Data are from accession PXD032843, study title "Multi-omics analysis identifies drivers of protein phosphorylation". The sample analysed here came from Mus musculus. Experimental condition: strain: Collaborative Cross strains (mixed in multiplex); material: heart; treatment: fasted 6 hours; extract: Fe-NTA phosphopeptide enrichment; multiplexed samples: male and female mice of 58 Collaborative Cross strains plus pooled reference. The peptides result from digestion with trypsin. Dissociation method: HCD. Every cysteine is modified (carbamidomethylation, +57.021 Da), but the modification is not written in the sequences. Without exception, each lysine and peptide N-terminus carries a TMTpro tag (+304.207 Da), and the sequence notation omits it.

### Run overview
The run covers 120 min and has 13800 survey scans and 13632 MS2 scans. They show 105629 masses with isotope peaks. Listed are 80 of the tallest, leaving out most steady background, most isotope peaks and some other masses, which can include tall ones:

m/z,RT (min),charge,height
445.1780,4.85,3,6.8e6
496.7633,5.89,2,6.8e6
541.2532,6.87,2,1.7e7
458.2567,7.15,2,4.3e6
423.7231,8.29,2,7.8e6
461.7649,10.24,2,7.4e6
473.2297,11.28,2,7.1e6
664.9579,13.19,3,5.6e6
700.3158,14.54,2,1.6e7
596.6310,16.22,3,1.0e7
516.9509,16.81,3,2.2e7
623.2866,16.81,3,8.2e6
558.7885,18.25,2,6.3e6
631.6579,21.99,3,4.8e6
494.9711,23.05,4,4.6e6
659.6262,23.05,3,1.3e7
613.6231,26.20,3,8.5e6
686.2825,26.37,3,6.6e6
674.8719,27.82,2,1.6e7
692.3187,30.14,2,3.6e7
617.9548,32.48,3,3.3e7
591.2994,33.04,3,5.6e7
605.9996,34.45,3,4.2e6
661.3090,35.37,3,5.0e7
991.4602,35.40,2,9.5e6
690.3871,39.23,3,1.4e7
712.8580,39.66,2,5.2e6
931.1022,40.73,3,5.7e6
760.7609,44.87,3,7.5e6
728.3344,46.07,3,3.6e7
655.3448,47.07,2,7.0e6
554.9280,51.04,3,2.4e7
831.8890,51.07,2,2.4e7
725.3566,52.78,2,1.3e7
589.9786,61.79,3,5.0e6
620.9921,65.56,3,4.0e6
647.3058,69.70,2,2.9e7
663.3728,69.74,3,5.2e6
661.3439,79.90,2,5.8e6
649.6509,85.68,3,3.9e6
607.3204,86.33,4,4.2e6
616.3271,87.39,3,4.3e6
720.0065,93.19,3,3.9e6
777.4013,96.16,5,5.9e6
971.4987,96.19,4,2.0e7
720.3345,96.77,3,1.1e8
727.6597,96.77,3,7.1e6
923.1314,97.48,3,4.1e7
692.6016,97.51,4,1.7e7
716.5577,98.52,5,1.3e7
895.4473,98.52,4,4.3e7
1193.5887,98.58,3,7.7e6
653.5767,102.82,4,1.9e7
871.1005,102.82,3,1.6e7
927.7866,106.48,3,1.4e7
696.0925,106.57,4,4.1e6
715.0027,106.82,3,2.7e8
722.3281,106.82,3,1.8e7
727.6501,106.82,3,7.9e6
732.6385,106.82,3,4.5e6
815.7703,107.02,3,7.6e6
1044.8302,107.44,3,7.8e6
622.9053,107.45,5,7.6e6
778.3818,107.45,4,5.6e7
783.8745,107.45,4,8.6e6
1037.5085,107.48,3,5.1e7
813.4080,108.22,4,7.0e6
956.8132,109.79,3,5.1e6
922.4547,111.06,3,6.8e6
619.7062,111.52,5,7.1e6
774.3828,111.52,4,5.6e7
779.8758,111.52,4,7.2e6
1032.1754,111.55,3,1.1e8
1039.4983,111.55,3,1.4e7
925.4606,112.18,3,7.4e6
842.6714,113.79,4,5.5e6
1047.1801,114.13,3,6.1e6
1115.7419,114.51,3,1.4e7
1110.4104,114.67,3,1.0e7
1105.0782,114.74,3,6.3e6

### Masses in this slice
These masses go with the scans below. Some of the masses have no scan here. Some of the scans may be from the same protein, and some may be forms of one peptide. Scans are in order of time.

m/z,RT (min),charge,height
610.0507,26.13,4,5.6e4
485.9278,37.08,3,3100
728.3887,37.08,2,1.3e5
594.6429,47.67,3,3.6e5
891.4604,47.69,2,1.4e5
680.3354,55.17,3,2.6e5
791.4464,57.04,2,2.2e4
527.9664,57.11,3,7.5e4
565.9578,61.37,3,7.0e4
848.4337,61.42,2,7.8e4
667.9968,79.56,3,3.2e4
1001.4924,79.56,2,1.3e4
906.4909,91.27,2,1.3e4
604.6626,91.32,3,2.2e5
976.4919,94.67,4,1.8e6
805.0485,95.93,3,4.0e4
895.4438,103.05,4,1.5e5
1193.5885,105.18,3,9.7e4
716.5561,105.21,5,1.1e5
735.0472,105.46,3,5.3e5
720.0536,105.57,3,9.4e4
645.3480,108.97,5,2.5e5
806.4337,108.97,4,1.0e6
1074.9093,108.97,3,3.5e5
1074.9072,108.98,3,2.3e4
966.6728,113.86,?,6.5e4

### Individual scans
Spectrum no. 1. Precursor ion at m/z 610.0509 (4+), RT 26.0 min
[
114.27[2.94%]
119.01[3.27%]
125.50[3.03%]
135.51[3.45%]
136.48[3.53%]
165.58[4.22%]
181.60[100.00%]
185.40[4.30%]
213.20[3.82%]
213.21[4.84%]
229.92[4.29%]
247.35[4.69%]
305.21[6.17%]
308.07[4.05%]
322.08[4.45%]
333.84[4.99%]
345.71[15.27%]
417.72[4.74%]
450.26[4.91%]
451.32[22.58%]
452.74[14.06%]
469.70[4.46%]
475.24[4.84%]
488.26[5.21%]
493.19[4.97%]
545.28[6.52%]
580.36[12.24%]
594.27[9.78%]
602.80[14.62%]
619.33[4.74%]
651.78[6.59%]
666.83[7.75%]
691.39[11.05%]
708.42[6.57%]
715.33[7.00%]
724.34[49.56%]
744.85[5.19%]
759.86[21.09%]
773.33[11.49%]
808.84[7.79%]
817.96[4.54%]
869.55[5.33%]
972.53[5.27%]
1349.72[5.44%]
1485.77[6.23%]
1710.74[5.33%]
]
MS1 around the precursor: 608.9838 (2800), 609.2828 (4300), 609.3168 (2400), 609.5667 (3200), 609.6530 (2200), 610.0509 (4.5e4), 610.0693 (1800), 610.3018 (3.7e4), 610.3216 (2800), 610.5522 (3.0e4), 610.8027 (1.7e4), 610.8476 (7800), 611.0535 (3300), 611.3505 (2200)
Peptide: S[+79.9663]SSRAEANDQDAIQEK
Conf.: 50%
Other candidates: SS[+79.9663]SRAEANDQDAIQEK (prob. 25%); SSS[+79.9663]RAEANDQDAIQEK (prob. 25%)
The doubt is over which residue is modified.
Source protein: Myotilin (Myot, Q9JIF9)
Peaks accounted for (first sequence): 305.21 -> intact tag, 345.71 -> y3-H2O 2+, 451.32 -> y1, 452.74 -> b6-H3PO4 2+, 488.26 -> b7-H3PO4 2+, 545.28 -> b8-H3PO4 2+, 580.36 -> y2, 594.27 -> b8 2+, 602.80 -> b9-H3PO4 2+, 651.78 -> b9 2+, 666.83 -> b10-H3PO4 2+, 691.39 -> y3-NH3, 708.42 -> y3, 724.34 -> b11-H3PO4 2+, 759.86 -> b12-H3PO4 2+, 773.33 -> b11 2+, 808.84 -> b12 2+

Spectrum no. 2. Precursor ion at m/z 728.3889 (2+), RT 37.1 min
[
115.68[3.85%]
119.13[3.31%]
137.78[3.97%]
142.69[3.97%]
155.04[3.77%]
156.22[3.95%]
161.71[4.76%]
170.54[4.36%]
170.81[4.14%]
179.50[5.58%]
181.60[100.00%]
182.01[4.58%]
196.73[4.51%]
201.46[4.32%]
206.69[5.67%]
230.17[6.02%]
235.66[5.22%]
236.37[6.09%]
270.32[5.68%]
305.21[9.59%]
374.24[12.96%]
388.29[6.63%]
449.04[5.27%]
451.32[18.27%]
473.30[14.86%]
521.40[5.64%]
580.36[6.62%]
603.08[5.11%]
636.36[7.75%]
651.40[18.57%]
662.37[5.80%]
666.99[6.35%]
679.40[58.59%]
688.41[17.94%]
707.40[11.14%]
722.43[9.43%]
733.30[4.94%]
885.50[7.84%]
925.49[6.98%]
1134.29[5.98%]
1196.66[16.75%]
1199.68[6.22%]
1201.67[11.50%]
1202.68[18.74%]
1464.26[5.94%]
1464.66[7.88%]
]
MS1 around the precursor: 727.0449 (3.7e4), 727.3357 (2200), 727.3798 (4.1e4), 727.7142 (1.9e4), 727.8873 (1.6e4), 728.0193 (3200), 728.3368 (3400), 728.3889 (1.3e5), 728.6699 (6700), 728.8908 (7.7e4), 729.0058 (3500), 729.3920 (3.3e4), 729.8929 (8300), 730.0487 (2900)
Peptide: S[+79.9663]VYAAEK
Conf.: 99%
Source protein: Cysteine and glycine-rich protein 3 (Csrp3, P50462) (or a close relative)
Peaks accounted for: 305.21 -> intact tag, 451.32 -> y1, 473.30 -> b2-H3PO4, 580.36 -> y2, 636.36 -> b3-H3PO4, 651.40 -> y3, 679.40 -> precursor-H3PO4 2+, 707.40 -> b4-H3PO4, 722.43 -> y4, 885.50 -> y5

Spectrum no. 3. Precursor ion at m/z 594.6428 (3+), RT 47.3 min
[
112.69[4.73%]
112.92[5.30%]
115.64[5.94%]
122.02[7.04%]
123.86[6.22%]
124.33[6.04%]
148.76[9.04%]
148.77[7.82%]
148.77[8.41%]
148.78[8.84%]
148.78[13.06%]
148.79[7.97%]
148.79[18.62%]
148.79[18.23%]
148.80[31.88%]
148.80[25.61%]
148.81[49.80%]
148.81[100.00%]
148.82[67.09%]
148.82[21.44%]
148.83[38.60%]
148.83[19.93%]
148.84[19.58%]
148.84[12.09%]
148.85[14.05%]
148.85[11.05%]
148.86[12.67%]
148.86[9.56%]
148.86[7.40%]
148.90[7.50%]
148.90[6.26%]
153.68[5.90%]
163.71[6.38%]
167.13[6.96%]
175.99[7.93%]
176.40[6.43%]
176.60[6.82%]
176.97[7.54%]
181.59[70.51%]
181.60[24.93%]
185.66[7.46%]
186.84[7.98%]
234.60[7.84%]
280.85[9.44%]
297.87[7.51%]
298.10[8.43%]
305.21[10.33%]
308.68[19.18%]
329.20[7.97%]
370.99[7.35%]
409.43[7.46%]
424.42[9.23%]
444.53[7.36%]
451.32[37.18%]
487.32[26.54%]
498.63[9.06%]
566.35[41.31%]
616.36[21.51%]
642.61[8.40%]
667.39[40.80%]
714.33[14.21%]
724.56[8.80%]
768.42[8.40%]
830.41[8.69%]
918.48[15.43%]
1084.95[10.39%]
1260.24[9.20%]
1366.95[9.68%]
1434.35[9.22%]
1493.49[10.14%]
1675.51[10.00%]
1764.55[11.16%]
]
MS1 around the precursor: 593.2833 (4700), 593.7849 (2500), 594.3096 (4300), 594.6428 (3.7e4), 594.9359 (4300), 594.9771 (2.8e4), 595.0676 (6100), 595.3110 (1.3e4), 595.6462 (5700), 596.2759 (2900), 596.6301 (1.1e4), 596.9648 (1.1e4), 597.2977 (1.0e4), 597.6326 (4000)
Peptide: S[+79.9663]LESTNVTDK
Conf.: 99%
Source protein: Cysteine and glycine-rich protein 3 (Csrp3, P50462)
Peaks accounted for: 305.21 -> intact tag, 451.32 -> y1, 487.32 -> b2-H3PO4, 566.35 -> y2, 616.36 -> b3-H3PO4, 667.39 -> y3, 714.33 -> b3, 918.48 -> b6-H3PO4

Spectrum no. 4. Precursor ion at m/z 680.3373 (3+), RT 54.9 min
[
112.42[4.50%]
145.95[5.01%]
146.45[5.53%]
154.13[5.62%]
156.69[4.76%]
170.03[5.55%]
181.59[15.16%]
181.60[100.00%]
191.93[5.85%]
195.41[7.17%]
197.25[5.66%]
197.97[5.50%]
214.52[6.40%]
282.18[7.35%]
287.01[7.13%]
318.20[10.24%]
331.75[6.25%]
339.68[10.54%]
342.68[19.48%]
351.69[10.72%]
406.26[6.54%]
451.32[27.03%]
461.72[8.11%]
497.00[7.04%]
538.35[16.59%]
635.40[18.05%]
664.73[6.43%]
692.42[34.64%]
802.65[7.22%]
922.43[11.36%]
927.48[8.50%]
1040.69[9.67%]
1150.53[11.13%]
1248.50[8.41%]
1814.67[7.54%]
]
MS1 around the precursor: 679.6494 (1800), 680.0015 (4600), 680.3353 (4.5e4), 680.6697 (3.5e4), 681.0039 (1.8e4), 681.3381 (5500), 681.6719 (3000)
Peptide: TAS[+79.9663]CSELDVGPSK
Conf.: 50%
Other candidates: TASCS[+79.9663]ELDVGPSK (prob. 50%)
The doubt is over which residue is modified.
Source protein: Kinesin-like protein KIF13A (Kif13a, Q9EQW7)
Peaks accounted for (first sequence): 318.20 -> y3 2+, 406.26 -> b1, 451.32 -> y1, 538.35 -> y2, 635.40 -> y3, 692.42 -> y4, 922.43 -> b6-H3PO4, 1150.53 -> b8-H3PO4, 1248.50 -> b8

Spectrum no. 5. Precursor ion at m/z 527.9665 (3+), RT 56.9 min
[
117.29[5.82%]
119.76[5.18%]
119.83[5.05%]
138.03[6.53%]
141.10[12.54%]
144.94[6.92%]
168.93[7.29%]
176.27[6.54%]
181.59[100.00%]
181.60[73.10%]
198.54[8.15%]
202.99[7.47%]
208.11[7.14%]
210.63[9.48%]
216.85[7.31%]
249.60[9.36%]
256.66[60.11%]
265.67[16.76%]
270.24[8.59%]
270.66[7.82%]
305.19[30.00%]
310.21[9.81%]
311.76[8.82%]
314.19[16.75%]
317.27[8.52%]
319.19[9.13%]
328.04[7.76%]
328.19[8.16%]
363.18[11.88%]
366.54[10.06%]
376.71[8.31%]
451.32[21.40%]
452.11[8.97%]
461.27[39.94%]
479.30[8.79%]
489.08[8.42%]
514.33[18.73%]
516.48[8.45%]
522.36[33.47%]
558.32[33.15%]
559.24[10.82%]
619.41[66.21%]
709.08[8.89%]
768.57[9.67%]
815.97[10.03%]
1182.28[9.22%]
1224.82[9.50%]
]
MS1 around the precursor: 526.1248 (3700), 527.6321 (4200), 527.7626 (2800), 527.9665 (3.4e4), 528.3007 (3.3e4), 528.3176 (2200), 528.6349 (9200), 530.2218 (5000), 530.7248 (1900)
Peptide: SS[+79.9663]PPPLPAK
Conf.: 85%
Other candidates: S[+79.9663]SPPPLPAK (prob. 15%)
The doubt is over which residue is modified.
Source protein: Pleckstrin homology-like domain family B member 1 (Phldb1, Q6PDH0)
Peaks accounted for (first sequence): 310.21 -> y3 2+, 451.32 -> y1, 461.27 -> b2-H3PO4, 522.36 -> y2, 558.32 -> b3-H3PO4, 559.24 -> b2, 619.41 -> y3

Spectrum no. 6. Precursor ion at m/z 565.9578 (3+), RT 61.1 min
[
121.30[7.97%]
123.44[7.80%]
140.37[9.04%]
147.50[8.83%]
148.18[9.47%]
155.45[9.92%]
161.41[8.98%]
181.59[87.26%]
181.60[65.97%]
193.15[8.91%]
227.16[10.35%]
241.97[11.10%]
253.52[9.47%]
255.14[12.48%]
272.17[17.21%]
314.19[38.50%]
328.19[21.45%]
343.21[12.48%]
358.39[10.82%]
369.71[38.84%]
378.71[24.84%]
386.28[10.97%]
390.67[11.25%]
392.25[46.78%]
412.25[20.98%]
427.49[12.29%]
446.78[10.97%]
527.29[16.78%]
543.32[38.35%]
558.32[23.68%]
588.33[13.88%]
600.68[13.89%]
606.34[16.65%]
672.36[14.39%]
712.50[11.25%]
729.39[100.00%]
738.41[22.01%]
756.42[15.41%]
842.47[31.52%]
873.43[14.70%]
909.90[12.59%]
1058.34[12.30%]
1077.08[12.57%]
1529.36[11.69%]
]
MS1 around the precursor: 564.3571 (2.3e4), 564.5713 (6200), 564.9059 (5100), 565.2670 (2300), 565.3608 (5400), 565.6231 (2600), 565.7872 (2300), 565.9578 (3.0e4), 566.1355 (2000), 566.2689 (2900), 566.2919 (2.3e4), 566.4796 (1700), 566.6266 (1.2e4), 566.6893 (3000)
Peptide: SPS[+79.9663]PTLGESLAPR
Conf.: 98%
Source protein: Pleckstrin homology-like domain family B member 1 (Phldb1, Q6PDH0)
Peaks accounted for: 255.14 -> y2-NH3, 272.17 -> y2, 343.21 -> y3, 392.25 -> b1, 543.32 -> y5, 558.32 -> b3-H3PO4, 672.36 -> y6, 729.39 -> y7, 756.42 -> b5-H3PO4, 842.47 -> y8

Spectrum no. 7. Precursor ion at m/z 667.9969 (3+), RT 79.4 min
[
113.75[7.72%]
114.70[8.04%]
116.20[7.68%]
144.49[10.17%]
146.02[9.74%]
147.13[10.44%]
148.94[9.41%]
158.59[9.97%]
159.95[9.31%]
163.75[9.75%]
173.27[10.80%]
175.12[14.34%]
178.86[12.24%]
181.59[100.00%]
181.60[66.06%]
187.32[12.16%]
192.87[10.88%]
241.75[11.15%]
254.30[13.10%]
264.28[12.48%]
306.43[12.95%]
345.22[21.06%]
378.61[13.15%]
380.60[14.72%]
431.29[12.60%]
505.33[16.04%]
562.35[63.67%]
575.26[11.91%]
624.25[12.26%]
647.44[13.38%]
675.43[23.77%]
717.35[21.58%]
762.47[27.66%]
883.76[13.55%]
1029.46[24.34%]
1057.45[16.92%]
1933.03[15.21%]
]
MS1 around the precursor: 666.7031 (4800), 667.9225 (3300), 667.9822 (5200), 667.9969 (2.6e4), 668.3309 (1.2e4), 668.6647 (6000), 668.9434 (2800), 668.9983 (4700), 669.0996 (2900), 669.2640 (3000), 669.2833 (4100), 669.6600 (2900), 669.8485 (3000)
Peptide: SLGLSLS[+79.9663]GGEQEDAVR
Conf.: 98%
Source protein: N-acetyl-D-glucosamine kinase (Nagk, Q9QZ08)
Peaks accounted for: 175.12 -> y1, 345.22 -> y3, 505.33 -> b2, 562.35 -> b3, 647.44 -> a4, 675.43 -> b4, 717.35 -> y6, 762.47 -> b5, 1029.46 -> y10-H3PO4

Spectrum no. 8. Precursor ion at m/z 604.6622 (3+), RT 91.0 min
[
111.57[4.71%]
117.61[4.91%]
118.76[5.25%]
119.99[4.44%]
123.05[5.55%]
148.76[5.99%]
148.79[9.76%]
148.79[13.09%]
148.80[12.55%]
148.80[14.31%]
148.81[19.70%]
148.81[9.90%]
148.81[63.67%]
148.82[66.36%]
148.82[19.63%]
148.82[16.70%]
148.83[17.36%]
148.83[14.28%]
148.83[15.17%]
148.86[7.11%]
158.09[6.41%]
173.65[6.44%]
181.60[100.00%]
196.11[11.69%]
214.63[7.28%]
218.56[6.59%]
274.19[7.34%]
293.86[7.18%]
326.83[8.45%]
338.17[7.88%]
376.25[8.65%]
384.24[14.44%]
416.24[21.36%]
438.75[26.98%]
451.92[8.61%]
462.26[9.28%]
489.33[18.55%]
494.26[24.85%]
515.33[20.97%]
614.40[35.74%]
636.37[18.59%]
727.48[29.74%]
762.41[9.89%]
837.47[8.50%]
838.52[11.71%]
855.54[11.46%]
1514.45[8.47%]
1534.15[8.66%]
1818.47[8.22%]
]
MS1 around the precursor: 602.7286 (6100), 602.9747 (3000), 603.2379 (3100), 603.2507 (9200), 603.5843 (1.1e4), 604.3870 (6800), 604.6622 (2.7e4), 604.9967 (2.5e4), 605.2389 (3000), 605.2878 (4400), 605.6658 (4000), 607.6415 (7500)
Peptide: ALM[+15.9949]GS[+79.9663]PQLVAAVVR
Conf.: 99%
Source protein: Junction plakoglobin (Jup, Q02257)
Peaks accounted for: 158.09 -> y1-NH3, 274.19 -> y2, 376.25 -> b1, 489.33 -> b2, 515.33 -> y5, 614.40 -> y6, 636.37 -> b3, 727.48 -> y7, 762.41 -> b5-H3PO4, 838.52 -> y8-NH3, 855.54 -> y8

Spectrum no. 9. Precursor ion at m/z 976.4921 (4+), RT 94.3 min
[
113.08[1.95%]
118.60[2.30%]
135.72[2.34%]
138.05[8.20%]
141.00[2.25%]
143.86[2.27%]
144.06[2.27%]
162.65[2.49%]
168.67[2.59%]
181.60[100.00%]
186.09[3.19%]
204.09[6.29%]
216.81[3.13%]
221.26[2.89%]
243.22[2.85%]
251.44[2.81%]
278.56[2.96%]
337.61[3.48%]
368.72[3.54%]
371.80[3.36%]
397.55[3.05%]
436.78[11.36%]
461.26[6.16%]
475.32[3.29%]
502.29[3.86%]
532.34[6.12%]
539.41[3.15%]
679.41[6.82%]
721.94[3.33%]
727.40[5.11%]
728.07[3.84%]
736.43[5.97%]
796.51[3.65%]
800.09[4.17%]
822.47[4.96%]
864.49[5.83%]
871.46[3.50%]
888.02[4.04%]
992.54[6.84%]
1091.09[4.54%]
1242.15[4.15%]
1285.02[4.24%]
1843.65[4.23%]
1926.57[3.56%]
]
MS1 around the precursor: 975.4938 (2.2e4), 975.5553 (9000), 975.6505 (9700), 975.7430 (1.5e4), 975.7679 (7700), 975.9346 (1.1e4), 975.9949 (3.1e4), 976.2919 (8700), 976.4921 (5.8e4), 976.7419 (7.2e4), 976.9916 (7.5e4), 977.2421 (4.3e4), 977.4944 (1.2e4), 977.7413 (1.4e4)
Peptide: GIGFGQGAGCLSTDTGEHLGLQFQQS[+79.9663]PKPAR
Conf.: 75%
Other candidates: GIGFGQGAGCLS[+79.9663]TDTGEHLGLQFQQSPKPAR (prob. 5%); something unlisted (prob. 20%)
The doubt is over which residue is modified.
Source protein: Cysteine and glycine-rich protein 3 (Csrp3, P50462), if the peptide is right
Peaks accounted for (first sequence): 436.78 -> y5 2+, 475.32 -> b2, 532.34 -> b3, 679.41 -> b4, 736.43 -> b5, 864.49 -> b6, 992.54 -> b8, 1242.15 -> y20-H3PO4 2+

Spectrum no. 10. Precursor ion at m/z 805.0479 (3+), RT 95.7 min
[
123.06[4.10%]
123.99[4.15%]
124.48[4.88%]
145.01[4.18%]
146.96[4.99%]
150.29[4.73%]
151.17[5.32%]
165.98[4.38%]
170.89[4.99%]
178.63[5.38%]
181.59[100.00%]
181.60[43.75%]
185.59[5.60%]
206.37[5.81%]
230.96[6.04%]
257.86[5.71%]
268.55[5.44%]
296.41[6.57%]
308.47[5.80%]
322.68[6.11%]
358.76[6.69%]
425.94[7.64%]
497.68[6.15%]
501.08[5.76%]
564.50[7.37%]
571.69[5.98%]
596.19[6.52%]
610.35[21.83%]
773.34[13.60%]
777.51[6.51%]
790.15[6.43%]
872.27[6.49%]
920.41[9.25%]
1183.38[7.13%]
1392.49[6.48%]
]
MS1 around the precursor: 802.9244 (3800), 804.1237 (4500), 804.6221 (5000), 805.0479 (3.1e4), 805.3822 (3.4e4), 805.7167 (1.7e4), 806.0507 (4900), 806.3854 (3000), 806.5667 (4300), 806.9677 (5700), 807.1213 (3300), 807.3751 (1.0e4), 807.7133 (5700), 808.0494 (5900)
Peptide: TFGPPPSLS[+79.9663]PGAFSYSSSSR
Conf.: 45%
Other candidates: TFGPPPS[+79.9663]LSPGAFSYSSSSR (prob. 15%); something unlisted (prob. 40%)
The doubt is over which residue is modified.
Source protein: Peripherin (Prph, P15331), if the peptide is right
Peaks accounted for (first sequence): 610.35 -> b3, 773.34 -> y7, 920.41 -> y8

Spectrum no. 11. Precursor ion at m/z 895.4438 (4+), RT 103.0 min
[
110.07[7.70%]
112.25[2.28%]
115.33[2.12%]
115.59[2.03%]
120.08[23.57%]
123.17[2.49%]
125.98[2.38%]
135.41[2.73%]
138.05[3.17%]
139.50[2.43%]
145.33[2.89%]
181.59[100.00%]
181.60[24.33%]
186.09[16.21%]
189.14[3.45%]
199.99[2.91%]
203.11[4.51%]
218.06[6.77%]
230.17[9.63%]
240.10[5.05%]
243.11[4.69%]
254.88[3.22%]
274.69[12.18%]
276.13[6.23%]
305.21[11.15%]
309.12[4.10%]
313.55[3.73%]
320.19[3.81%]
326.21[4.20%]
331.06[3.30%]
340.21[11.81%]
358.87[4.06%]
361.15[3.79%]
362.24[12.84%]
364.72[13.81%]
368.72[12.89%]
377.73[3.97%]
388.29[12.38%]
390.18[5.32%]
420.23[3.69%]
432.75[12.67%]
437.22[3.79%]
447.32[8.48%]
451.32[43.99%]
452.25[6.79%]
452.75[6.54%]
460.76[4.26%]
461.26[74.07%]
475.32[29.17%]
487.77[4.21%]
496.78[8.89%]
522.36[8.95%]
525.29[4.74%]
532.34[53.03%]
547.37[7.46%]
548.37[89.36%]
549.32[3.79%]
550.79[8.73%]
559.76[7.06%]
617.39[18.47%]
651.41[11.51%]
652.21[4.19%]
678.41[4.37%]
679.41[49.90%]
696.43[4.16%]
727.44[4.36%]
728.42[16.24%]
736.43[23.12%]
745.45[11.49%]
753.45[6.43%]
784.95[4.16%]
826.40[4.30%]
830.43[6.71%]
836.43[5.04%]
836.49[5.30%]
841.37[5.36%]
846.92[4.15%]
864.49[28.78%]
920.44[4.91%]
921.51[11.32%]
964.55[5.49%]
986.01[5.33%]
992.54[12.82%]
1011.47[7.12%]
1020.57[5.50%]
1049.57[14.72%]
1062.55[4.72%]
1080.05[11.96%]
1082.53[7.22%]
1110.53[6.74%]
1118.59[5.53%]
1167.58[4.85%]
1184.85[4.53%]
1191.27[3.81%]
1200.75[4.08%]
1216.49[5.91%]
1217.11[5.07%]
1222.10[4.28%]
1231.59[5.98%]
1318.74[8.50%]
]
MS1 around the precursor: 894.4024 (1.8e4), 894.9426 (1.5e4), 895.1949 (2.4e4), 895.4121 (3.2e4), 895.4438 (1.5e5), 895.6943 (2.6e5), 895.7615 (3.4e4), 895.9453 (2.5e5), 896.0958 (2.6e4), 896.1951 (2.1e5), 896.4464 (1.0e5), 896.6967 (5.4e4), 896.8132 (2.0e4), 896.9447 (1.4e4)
Peptide: GIGFGQGAGCLSTDTGEHLGLQFQQS[+79.9663]PK
Conf.: 99%
Source protein: Cysteine and glycine-rich protein 3 (Csrp3, P50462)
Peaks accounted for: 110.07 -> imm H, 120.08 -> imm F, 186.09 -> internal GQ, 218.06 -> internal GC, 243.11 -> internal GQG, 274.69 -> y2 2+, 276.13 -> internal QF, 305.21 -> intact tag, 361.15 -> internal CLS, 362.24 -> b1, 390.18 -> internal GFGQ, 437.22 -> internal GEHL, 447.32 -> a2, 451.32 -> y1, 475.32 -> b2, 532.34 -> b3, 548.37 -> y2, 617.39 -> y3-H3PO4, 651.41 -> a4, 679.41 -> b4, 736.43 -> b5, 745.45 -> y4-H3PO4, 784.95 -> y11-H3PO4 2+, 826.40 -> y4-NH3, 836.49 -> a6, 864.49 -> b6, 921.51 -> b7, 964.55 -> a8, 986.01 -> y15-H3PO4 2+, 992.54 -> b8, 1020.57 -> y6-H3PO4, 1049.57 -> b9, 1080.05 -> y17-H3PO4 2+, 1110.53 -> b20 2+, 1222.10 -> b22-H2O 2+, 1318.74 -> y9-H3PO4

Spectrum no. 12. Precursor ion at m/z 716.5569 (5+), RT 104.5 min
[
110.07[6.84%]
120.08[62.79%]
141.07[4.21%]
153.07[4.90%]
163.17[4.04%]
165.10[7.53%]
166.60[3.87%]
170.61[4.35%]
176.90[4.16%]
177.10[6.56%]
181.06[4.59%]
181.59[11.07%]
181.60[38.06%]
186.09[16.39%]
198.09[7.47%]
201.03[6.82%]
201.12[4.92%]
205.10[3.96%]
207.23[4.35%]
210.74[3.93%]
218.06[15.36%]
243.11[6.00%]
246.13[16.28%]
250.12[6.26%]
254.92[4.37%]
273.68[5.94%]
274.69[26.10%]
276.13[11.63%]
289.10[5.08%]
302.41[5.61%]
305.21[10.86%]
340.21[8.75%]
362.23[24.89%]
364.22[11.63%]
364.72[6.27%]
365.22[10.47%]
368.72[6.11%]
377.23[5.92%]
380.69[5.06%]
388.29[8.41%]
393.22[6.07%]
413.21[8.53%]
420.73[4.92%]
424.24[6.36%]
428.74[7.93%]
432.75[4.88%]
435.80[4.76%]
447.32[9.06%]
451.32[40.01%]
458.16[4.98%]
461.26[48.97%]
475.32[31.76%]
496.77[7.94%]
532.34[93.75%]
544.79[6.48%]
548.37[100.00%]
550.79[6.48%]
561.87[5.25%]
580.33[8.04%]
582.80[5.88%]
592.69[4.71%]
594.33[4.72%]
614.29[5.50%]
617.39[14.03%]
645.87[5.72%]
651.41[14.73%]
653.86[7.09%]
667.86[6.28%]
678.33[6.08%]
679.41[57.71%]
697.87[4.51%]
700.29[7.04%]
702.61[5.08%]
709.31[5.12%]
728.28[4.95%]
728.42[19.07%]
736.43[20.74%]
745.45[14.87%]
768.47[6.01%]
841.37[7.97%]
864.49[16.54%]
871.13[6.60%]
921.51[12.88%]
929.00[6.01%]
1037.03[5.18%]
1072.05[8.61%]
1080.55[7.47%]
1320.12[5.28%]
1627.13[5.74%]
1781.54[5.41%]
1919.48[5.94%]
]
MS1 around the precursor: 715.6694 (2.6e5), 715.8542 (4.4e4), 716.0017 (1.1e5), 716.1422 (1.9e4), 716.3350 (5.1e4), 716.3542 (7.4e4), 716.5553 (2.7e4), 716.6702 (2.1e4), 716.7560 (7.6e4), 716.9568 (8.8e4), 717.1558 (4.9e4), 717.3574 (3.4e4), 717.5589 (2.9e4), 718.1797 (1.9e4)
The same neutral mass as scan 11, in a different charge state. Shared peaks include that scan's b3, b4, b5, b6, b7, y1, y2 and y2 2+.
Peptide: GIGFGQGAGCLSTDTGEHLGLQFQQS[+79.9663]PK
Conf.: 90%
Source protein: Cysteine and glycine-rich protein 3 (Csrp3, P50462)
Peaks accounted for: 110.07 -> imm H, 120.08 -> imm F, 177.10 -> internal GF-CO, 186.09 -> internal GQ, 201.12 -> internal LS, 205.10 -> internal GF, 218.06 -> internal GC, 243.11 -> internal GQG, 274.69 -> y2 2+, 276.13 -> internal QF, 289.10 -> internal AGC, 305.21 -> intact tag, 362.23 -> b1, 413.21 -> y4-H2O 2+, 447.32 -> a2, 451.32 -> y1, 475.32 -> b2, 532.34 -> b3, 548.37 -> y2, 617.39 -> y3-H3PO4, 651.41 -> a4, 679.41 -> b4, 736.43 -> b5, 745.45 -> y4-H3PO4, 864.49 -> b6, 921.51 -> b7

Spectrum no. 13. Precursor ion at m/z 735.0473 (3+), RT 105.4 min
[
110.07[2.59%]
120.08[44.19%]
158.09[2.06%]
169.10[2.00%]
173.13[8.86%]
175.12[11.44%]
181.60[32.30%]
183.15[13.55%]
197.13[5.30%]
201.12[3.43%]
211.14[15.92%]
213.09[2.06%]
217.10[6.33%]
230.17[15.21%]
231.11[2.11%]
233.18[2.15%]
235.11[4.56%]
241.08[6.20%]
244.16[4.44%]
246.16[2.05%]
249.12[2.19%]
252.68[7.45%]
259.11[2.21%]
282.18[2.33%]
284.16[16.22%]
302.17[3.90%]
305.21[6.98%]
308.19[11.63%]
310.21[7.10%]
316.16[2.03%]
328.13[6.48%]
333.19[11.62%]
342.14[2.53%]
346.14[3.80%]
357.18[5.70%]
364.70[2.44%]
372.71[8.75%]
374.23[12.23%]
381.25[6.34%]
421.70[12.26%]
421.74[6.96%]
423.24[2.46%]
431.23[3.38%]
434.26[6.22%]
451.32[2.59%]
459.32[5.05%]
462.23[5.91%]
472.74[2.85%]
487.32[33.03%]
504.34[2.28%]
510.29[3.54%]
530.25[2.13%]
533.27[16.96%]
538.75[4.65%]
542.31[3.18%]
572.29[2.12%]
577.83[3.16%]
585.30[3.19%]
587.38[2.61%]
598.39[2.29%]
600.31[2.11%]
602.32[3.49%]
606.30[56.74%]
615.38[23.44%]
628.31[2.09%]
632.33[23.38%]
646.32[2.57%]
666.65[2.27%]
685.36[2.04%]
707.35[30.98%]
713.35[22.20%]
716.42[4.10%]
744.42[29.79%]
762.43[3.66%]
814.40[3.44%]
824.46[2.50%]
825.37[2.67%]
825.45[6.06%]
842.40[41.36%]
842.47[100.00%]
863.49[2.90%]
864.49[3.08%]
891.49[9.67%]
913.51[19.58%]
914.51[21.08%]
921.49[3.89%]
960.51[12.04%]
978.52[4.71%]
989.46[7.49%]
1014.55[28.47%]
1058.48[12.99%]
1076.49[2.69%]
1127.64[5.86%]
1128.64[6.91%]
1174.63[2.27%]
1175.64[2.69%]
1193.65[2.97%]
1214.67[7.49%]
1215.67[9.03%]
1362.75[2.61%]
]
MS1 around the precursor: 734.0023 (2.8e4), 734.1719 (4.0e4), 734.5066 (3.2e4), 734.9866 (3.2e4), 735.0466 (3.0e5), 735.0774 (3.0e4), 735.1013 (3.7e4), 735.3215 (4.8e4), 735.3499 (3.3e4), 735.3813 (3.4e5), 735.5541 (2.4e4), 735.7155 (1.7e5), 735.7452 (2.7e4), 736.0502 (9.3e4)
Peptide: S[+79.9663]IQEFSLTAPLVAESAR
Conf.: 99%
Source protein: Platelet glycoprotein Ib beta chain (Gp1bb, P56400)
Peaks accounted for: 120.08 -> imm F, 158.09 -> y1-NH3, 169.10 -> internal AP, 173.13 -> internal SL-CO, 175.12 -> y1, 183.15 -> internal PL-CO, 201.12 -> internal SL, 211.14 -> internal PL, 217.10 -> internal FS-H2O, 235.11 -> internal FS, 246.16 -> y2, 282.18 -> internal APL, 284.16 -> internal SLT-H2O, 302.17 -> internal SLT, 305.21 -> intact tag, 310.21 -> internal PLV, 316.16 -> y3-NH3, 333.19 -> y3, 364.70 -> y7-NH3 2+, 381.25 -> internal APLV, 421.74 -> y8 2+, 462.23 -> y4, 487.32 -> b2-H3PO4, 510.29 -> internal PLVAE, 533.27 -> y5, 585.30 -> b2, 615.38 -> b3-H3PO4, 632.33 -> y6, 685.36 -> a3, 713.35 -> b3, 744.42 -> b4-H3PO4, 814.40 -> a4, 824.46 -> y8-H2O, 825.37 -> b4-NH3, 825.45 -> y8-NH3, 842.40 -> b4, 842.47 -> y8, 891.49 -> b5-H3PO4, 913.51 -> y9, 914.51 -> y9 M+1, 978.52 -> b6-H3PO4, 989.46 -> b5, 1014.55 -> y10, 1058.48 -> b6-H2O, 1076.49 -> b6, 1127.64 -> y11, 1128.64 -> y11 M+1, 1214.67 -> y12, 1215.67 -> y12 M+1

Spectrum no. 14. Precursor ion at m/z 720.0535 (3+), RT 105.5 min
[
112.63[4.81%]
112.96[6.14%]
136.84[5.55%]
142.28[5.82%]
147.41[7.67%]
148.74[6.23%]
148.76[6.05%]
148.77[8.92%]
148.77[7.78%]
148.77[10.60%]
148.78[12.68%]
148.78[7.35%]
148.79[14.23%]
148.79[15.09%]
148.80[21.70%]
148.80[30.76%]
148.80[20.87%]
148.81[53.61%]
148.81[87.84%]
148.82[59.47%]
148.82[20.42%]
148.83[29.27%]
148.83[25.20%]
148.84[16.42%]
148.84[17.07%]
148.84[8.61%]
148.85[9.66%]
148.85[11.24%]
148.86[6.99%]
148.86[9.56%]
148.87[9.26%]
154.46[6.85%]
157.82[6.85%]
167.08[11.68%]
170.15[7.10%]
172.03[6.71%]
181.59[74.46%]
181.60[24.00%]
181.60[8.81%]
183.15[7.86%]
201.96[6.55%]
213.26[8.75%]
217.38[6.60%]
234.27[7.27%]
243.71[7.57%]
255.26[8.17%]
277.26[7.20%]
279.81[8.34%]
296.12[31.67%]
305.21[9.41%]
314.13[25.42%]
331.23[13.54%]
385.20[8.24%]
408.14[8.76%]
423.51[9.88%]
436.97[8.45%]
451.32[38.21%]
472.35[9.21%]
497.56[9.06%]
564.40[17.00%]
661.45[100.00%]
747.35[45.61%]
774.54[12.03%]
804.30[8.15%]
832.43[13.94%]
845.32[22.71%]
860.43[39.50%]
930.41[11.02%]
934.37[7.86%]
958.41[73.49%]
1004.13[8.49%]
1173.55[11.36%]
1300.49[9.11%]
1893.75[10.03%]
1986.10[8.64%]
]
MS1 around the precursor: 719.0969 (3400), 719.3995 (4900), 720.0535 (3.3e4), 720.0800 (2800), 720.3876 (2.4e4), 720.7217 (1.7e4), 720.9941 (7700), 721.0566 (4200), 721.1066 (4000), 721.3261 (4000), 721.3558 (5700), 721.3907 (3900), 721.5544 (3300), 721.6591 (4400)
Peptide: S[+79.9663]EEDIPSELIPLK
Conf.: 99%
Source protein: Coagulation factor V (F5, O88783)
Peaks accounted for: 296.12 -> internal PSE-H2O, 305.21 -> intact tag, 314.13 -> internal PSE, 331.23 -> y3 2+, 451.32 -> y1, 564.40 -> y2, 661.45 -> y3, 747.35 -> b4-H3PO4, 774.54 -> y4, 845.32 -> b4, 860.43 -> b5-H3PO4, 930.41 -> a5, 958.41 -> b5, 1173.55 -> b8-H3PO4

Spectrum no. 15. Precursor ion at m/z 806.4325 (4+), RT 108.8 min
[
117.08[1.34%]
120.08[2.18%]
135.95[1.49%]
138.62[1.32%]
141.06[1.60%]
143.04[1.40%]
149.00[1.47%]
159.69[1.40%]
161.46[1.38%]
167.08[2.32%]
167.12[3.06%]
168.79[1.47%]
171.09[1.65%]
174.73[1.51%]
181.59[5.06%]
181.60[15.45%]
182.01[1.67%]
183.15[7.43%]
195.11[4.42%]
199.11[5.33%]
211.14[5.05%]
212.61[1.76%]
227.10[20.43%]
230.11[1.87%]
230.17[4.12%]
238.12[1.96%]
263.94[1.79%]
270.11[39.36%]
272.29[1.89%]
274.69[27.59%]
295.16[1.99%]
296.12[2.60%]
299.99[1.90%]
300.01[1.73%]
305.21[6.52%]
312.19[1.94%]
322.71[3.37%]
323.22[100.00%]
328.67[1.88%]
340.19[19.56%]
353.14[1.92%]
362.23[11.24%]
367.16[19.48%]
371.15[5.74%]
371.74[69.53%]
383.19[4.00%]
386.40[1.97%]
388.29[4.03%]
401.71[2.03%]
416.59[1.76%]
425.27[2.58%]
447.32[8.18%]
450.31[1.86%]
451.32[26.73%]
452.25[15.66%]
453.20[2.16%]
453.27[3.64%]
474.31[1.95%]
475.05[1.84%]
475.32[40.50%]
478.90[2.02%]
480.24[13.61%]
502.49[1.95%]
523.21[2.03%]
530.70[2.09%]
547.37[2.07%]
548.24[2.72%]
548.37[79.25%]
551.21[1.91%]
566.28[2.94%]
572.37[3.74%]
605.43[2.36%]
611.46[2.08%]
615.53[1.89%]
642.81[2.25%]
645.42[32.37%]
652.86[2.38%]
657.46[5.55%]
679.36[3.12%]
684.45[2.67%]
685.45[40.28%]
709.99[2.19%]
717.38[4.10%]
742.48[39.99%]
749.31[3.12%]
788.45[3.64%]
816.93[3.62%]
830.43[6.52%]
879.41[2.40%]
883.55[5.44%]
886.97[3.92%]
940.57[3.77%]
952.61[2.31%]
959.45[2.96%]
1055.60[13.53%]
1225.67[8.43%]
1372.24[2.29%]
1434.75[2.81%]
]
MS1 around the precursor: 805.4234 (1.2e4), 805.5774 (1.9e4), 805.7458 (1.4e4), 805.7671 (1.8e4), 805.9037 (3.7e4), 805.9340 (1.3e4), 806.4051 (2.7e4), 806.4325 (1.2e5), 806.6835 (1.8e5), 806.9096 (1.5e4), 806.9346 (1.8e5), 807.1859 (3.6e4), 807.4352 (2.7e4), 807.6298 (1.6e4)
Peptide: GIPLPTGDTS[+79.9663]PEPELLPGDPLPPPK
Conf.: 85%
Other candidates: GIPLPTGDT[+79.9663]SPEPELLPGDPLPPPK (prob. 15%)
The doubt is over which residue is modified.
Source protein: Eukaryotic translation initiation factor 3 subunit G (Eif3g, Q9Z1D1)
Peaks accounted for (first sequence): 167.12 -> internal PP-CO, 183.15 -> internal IP-CO, 195.11 -> internal PP, 199.11 -> internal PT, 211.14 -> internal IP, 227.10 -> internal PE, 270.11 -> internal PGD, 274.69 -> y2 2+, 305.21 -> intact tag, 312.19 -> internal LPT, 323.22 -> y3 2+, 340.19 -> internal PEL, 362.23 -> b1, 367.16 -> internal PGDP, 371.15 -> internal PTGD, 371.74 -> y4 2+, 383.19 -> internal LPGD, 447.32 -> a2, 451.32 -> y1, 453.20 -> internal PEPE, 453.27 -> internal PELL, 475.32 -> b2, 480.24 -> internal PGDPL, 548.37 -> y2, 566.28 -> internal PEPEL, 572.37 -> b3, 645.42 -> y3, 657.46 -> a4, 679.36 -> internal PEPELL, 685.45 -> b4, 742.48 -> y4, 883.55 -> b6, 940.57 -> b7, 952.61 -> y6, 1055.60 -> b8, 1225.67 -> b10-H3PO4

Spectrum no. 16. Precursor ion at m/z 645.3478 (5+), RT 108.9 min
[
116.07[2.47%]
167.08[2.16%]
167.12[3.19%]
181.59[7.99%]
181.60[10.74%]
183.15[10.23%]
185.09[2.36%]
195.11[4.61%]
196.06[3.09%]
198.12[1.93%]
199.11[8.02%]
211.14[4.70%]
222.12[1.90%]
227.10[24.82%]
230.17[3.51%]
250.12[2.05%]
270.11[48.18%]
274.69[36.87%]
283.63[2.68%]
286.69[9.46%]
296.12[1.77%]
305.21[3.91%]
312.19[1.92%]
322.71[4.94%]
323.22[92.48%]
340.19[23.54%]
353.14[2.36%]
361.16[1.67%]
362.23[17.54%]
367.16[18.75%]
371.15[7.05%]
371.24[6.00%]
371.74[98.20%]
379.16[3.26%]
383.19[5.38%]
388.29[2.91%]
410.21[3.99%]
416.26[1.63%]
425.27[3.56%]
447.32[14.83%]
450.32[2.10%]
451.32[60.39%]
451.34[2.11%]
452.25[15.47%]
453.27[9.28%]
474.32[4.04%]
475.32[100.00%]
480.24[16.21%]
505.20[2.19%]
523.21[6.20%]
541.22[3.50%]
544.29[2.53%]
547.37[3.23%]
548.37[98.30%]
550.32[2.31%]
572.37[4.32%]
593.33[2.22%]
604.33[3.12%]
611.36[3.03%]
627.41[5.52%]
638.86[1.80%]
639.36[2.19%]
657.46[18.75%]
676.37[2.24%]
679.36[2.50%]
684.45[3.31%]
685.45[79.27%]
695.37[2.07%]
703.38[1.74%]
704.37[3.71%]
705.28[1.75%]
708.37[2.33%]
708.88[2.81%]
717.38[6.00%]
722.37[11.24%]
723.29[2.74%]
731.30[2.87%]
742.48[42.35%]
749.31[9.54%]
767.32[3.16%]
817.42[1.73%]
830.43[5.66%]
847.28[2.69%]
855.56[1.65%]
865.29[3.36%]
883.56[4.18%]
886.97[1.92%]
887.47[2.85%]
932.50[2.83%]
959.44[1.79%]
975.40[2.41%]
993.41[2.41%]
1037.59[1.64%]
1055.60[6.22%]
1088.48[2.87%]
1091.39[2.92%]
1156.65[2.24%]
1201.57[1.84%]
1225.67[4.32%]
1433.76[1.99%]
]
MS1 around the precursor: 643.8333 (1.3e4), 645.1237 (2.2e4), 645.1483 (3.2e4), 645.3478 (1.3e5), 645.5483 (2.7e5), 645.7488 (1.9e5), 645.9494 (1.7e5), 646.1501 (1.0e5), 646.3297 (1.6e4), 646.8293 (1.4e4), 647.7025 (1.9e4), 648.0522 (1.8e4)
The same neutral mass as scan 15, in a different charge state and at about the same time. The peaks in common include scan 15's b6, b8, y1, y2, y2 2+, y3 2+, y4 and y4 2+.
Peptide: GIPLPTGDTS[+79.9663]PEPELLPGDPLPPPK
Conf.: 98%
Source protein: Eukaryotic translation initiation factor 3 subunit G (Eif3g, Q9Z1D1)
Peaks accounted for: 167.12 -> internal PP-CO, 183.15 -> internal IP-CO, 195.11 -> internal PP, 199.11 -> internal PT, 211.14 -> internal IP, 227.10 -> internal PE, 270.11 -> internal PGD, 274.69 -> y2 2+, 305.21 -> intact tag, 312.19 -> internal LPT, 323.22 -> y3 2+, 340.19 -> internal PEL, 362.23 -> b1, 367.16 -> internal PGDP, 371.15 -> internal PTGD, 371.74 -> y4 2+, 383.19 -> internal LPGD, 447.32 -> a2, 451.32 -> y1, 453.27 -> internal PELL, 475.32 -> b2, 480.24 -> internal PGDPL, 548.37 -> y2, 550.32 -> internal PELLP, 572.37 -> b3, 611.36 -> y9 2+, 627.41 -> y3-H2O, 657.46 -> a4, 679.36 -> internal PEPELL, 685.45 -> b4, 742.48 -> y4, 855.56 -> y5, 883.56 -> b6, 1037.59 -> b8-H2O, 1055.60 -> b8, 1156.65 -> b9, 1225.67 -> b10-H3PO4

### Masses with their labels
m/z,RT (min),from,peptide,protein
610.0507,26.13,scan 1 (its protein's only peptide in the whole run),S[+79.9663]SSRAEANDQDAIQEK (site uncertain),Myot (rests on one peptide)
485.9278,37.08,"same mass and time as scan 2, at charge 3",S[+79.9663]VYAAEK,Csrp3 (or a close relative)
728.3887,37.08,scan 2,S[+79.9663]VYAAEK,Csrp3 (or a close relative)
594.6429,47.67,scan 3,S[+79.9663]LESTNVTDK,Csrp3
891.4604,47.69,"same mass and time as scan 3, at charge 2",S[+79.9663]LESTNVTDK,Csrp3
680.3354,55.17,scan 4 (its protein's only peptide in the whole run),TAS[+79.9663]CSELDVGPSK (site uncertain),Kif13a (rests on one peptide)
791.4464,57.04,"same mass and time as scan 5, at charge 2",SS[+79.9663]PPPLPAK (site uncertain),Phldb1
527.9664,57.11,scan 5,SS[+79.9663]PPPLPAK (site uncertain),Phldb1
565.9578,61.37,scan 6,SPS[+79.9663]PTLGESLAPR,Phldb1
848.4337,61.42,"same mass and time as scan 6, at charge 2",SPS[+79.9663]PTLGESLAPR,Phldb1
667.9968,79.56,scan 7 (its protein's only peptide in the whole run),SLGLSLS[+79.9663]GGEQEDAVR,Nagk (rests on one peptide)
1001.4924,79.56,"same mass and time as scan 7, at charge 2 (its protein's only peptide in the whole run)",SLGLSLS[+79.9663]GGEQEDAVR,Nagk (rests on one peptide)
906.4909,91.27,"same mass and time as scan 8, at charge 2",ALM[+15.9949]GS[+79.9663]PQLVAAVVR,Jup
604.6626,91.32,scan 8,ALM[+15.9949]GS[+79.9663]PQLVAAVVR,Jup
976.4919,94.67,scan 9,GIGFGQGAGCLSTDTGEHLGLQFQQS[+79.9663]PKPAR (uncertain),"Csrp3, if the peptide is right"
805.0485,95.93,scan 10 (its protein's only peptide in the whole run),TFGPPPSLS[+79.9663]PGAFSYSSSSR (only a guess),"Prph, if the peptide is right (rests on one peptide)"
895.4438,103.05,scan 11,GIGFGQGAGCLSTDTGEHLGLQFQQS[+79.9663]PK,Csrp3
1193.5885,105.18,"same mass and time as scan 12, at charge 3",GIGFGQGAGCLSTDTGEHLGLQFQQS[+79.9663]PK,Csrp3
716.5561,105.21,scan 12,GIGFGQGAGCLSTDTGEHLGLQFQQS[+79.9663]PK,Csrp3
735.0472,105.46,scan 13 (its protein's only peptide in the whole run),S[+79.9663]IQEFSLTAPLVAESAR,Gp1bb (rests on one peptide)
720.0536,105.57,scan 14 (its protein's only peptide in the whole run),S[+79.9663]EEDIPSELIPLK,F5 (rests on one peptide)
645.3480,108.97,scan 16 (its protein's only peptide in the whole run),GIPLPTGDTS[+79.9663]PEPELLPGDPLPPPK,Eif3g (rests on one peptide)
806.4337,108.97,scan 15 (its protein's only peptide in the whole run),GIPLPTGDTS[+79.9663]PEPELLPGDPLPPPK (site uncertain),Eif3g (rests on one peptide)
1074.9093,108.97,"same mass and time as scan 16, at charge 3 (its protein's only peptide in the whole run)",GIPLPTGDTS[+79.9663]PEPELLPGDPLPPPK,Eif3g (rests on one peptide)
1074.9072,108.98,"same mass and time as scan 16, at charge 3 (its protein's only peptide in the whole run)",GIPLPTGDTS[+79.9663]PEPELLPGDPLPPPK,Eif3g (rests on one peptide)
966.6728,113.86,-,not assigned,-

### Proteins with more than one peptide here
- Scans 2, 3, 11 and 12: 3 peptides of Cysteine and glycine-rich protein 3 (Csrp3, P50462). These scans cover residues 70-97, 126-132 and 153-162 of its 194 residues. 1 of the peptides could also come from a close relative. Scan 9 may belong here too.
- Scans 5 and 6: 2 peptides of Pleckstrin homology-like domain family B member 1 (Phldb1, Q6PDH0). These scans cover residues 520-532 and 950-958 of its 1371 residues.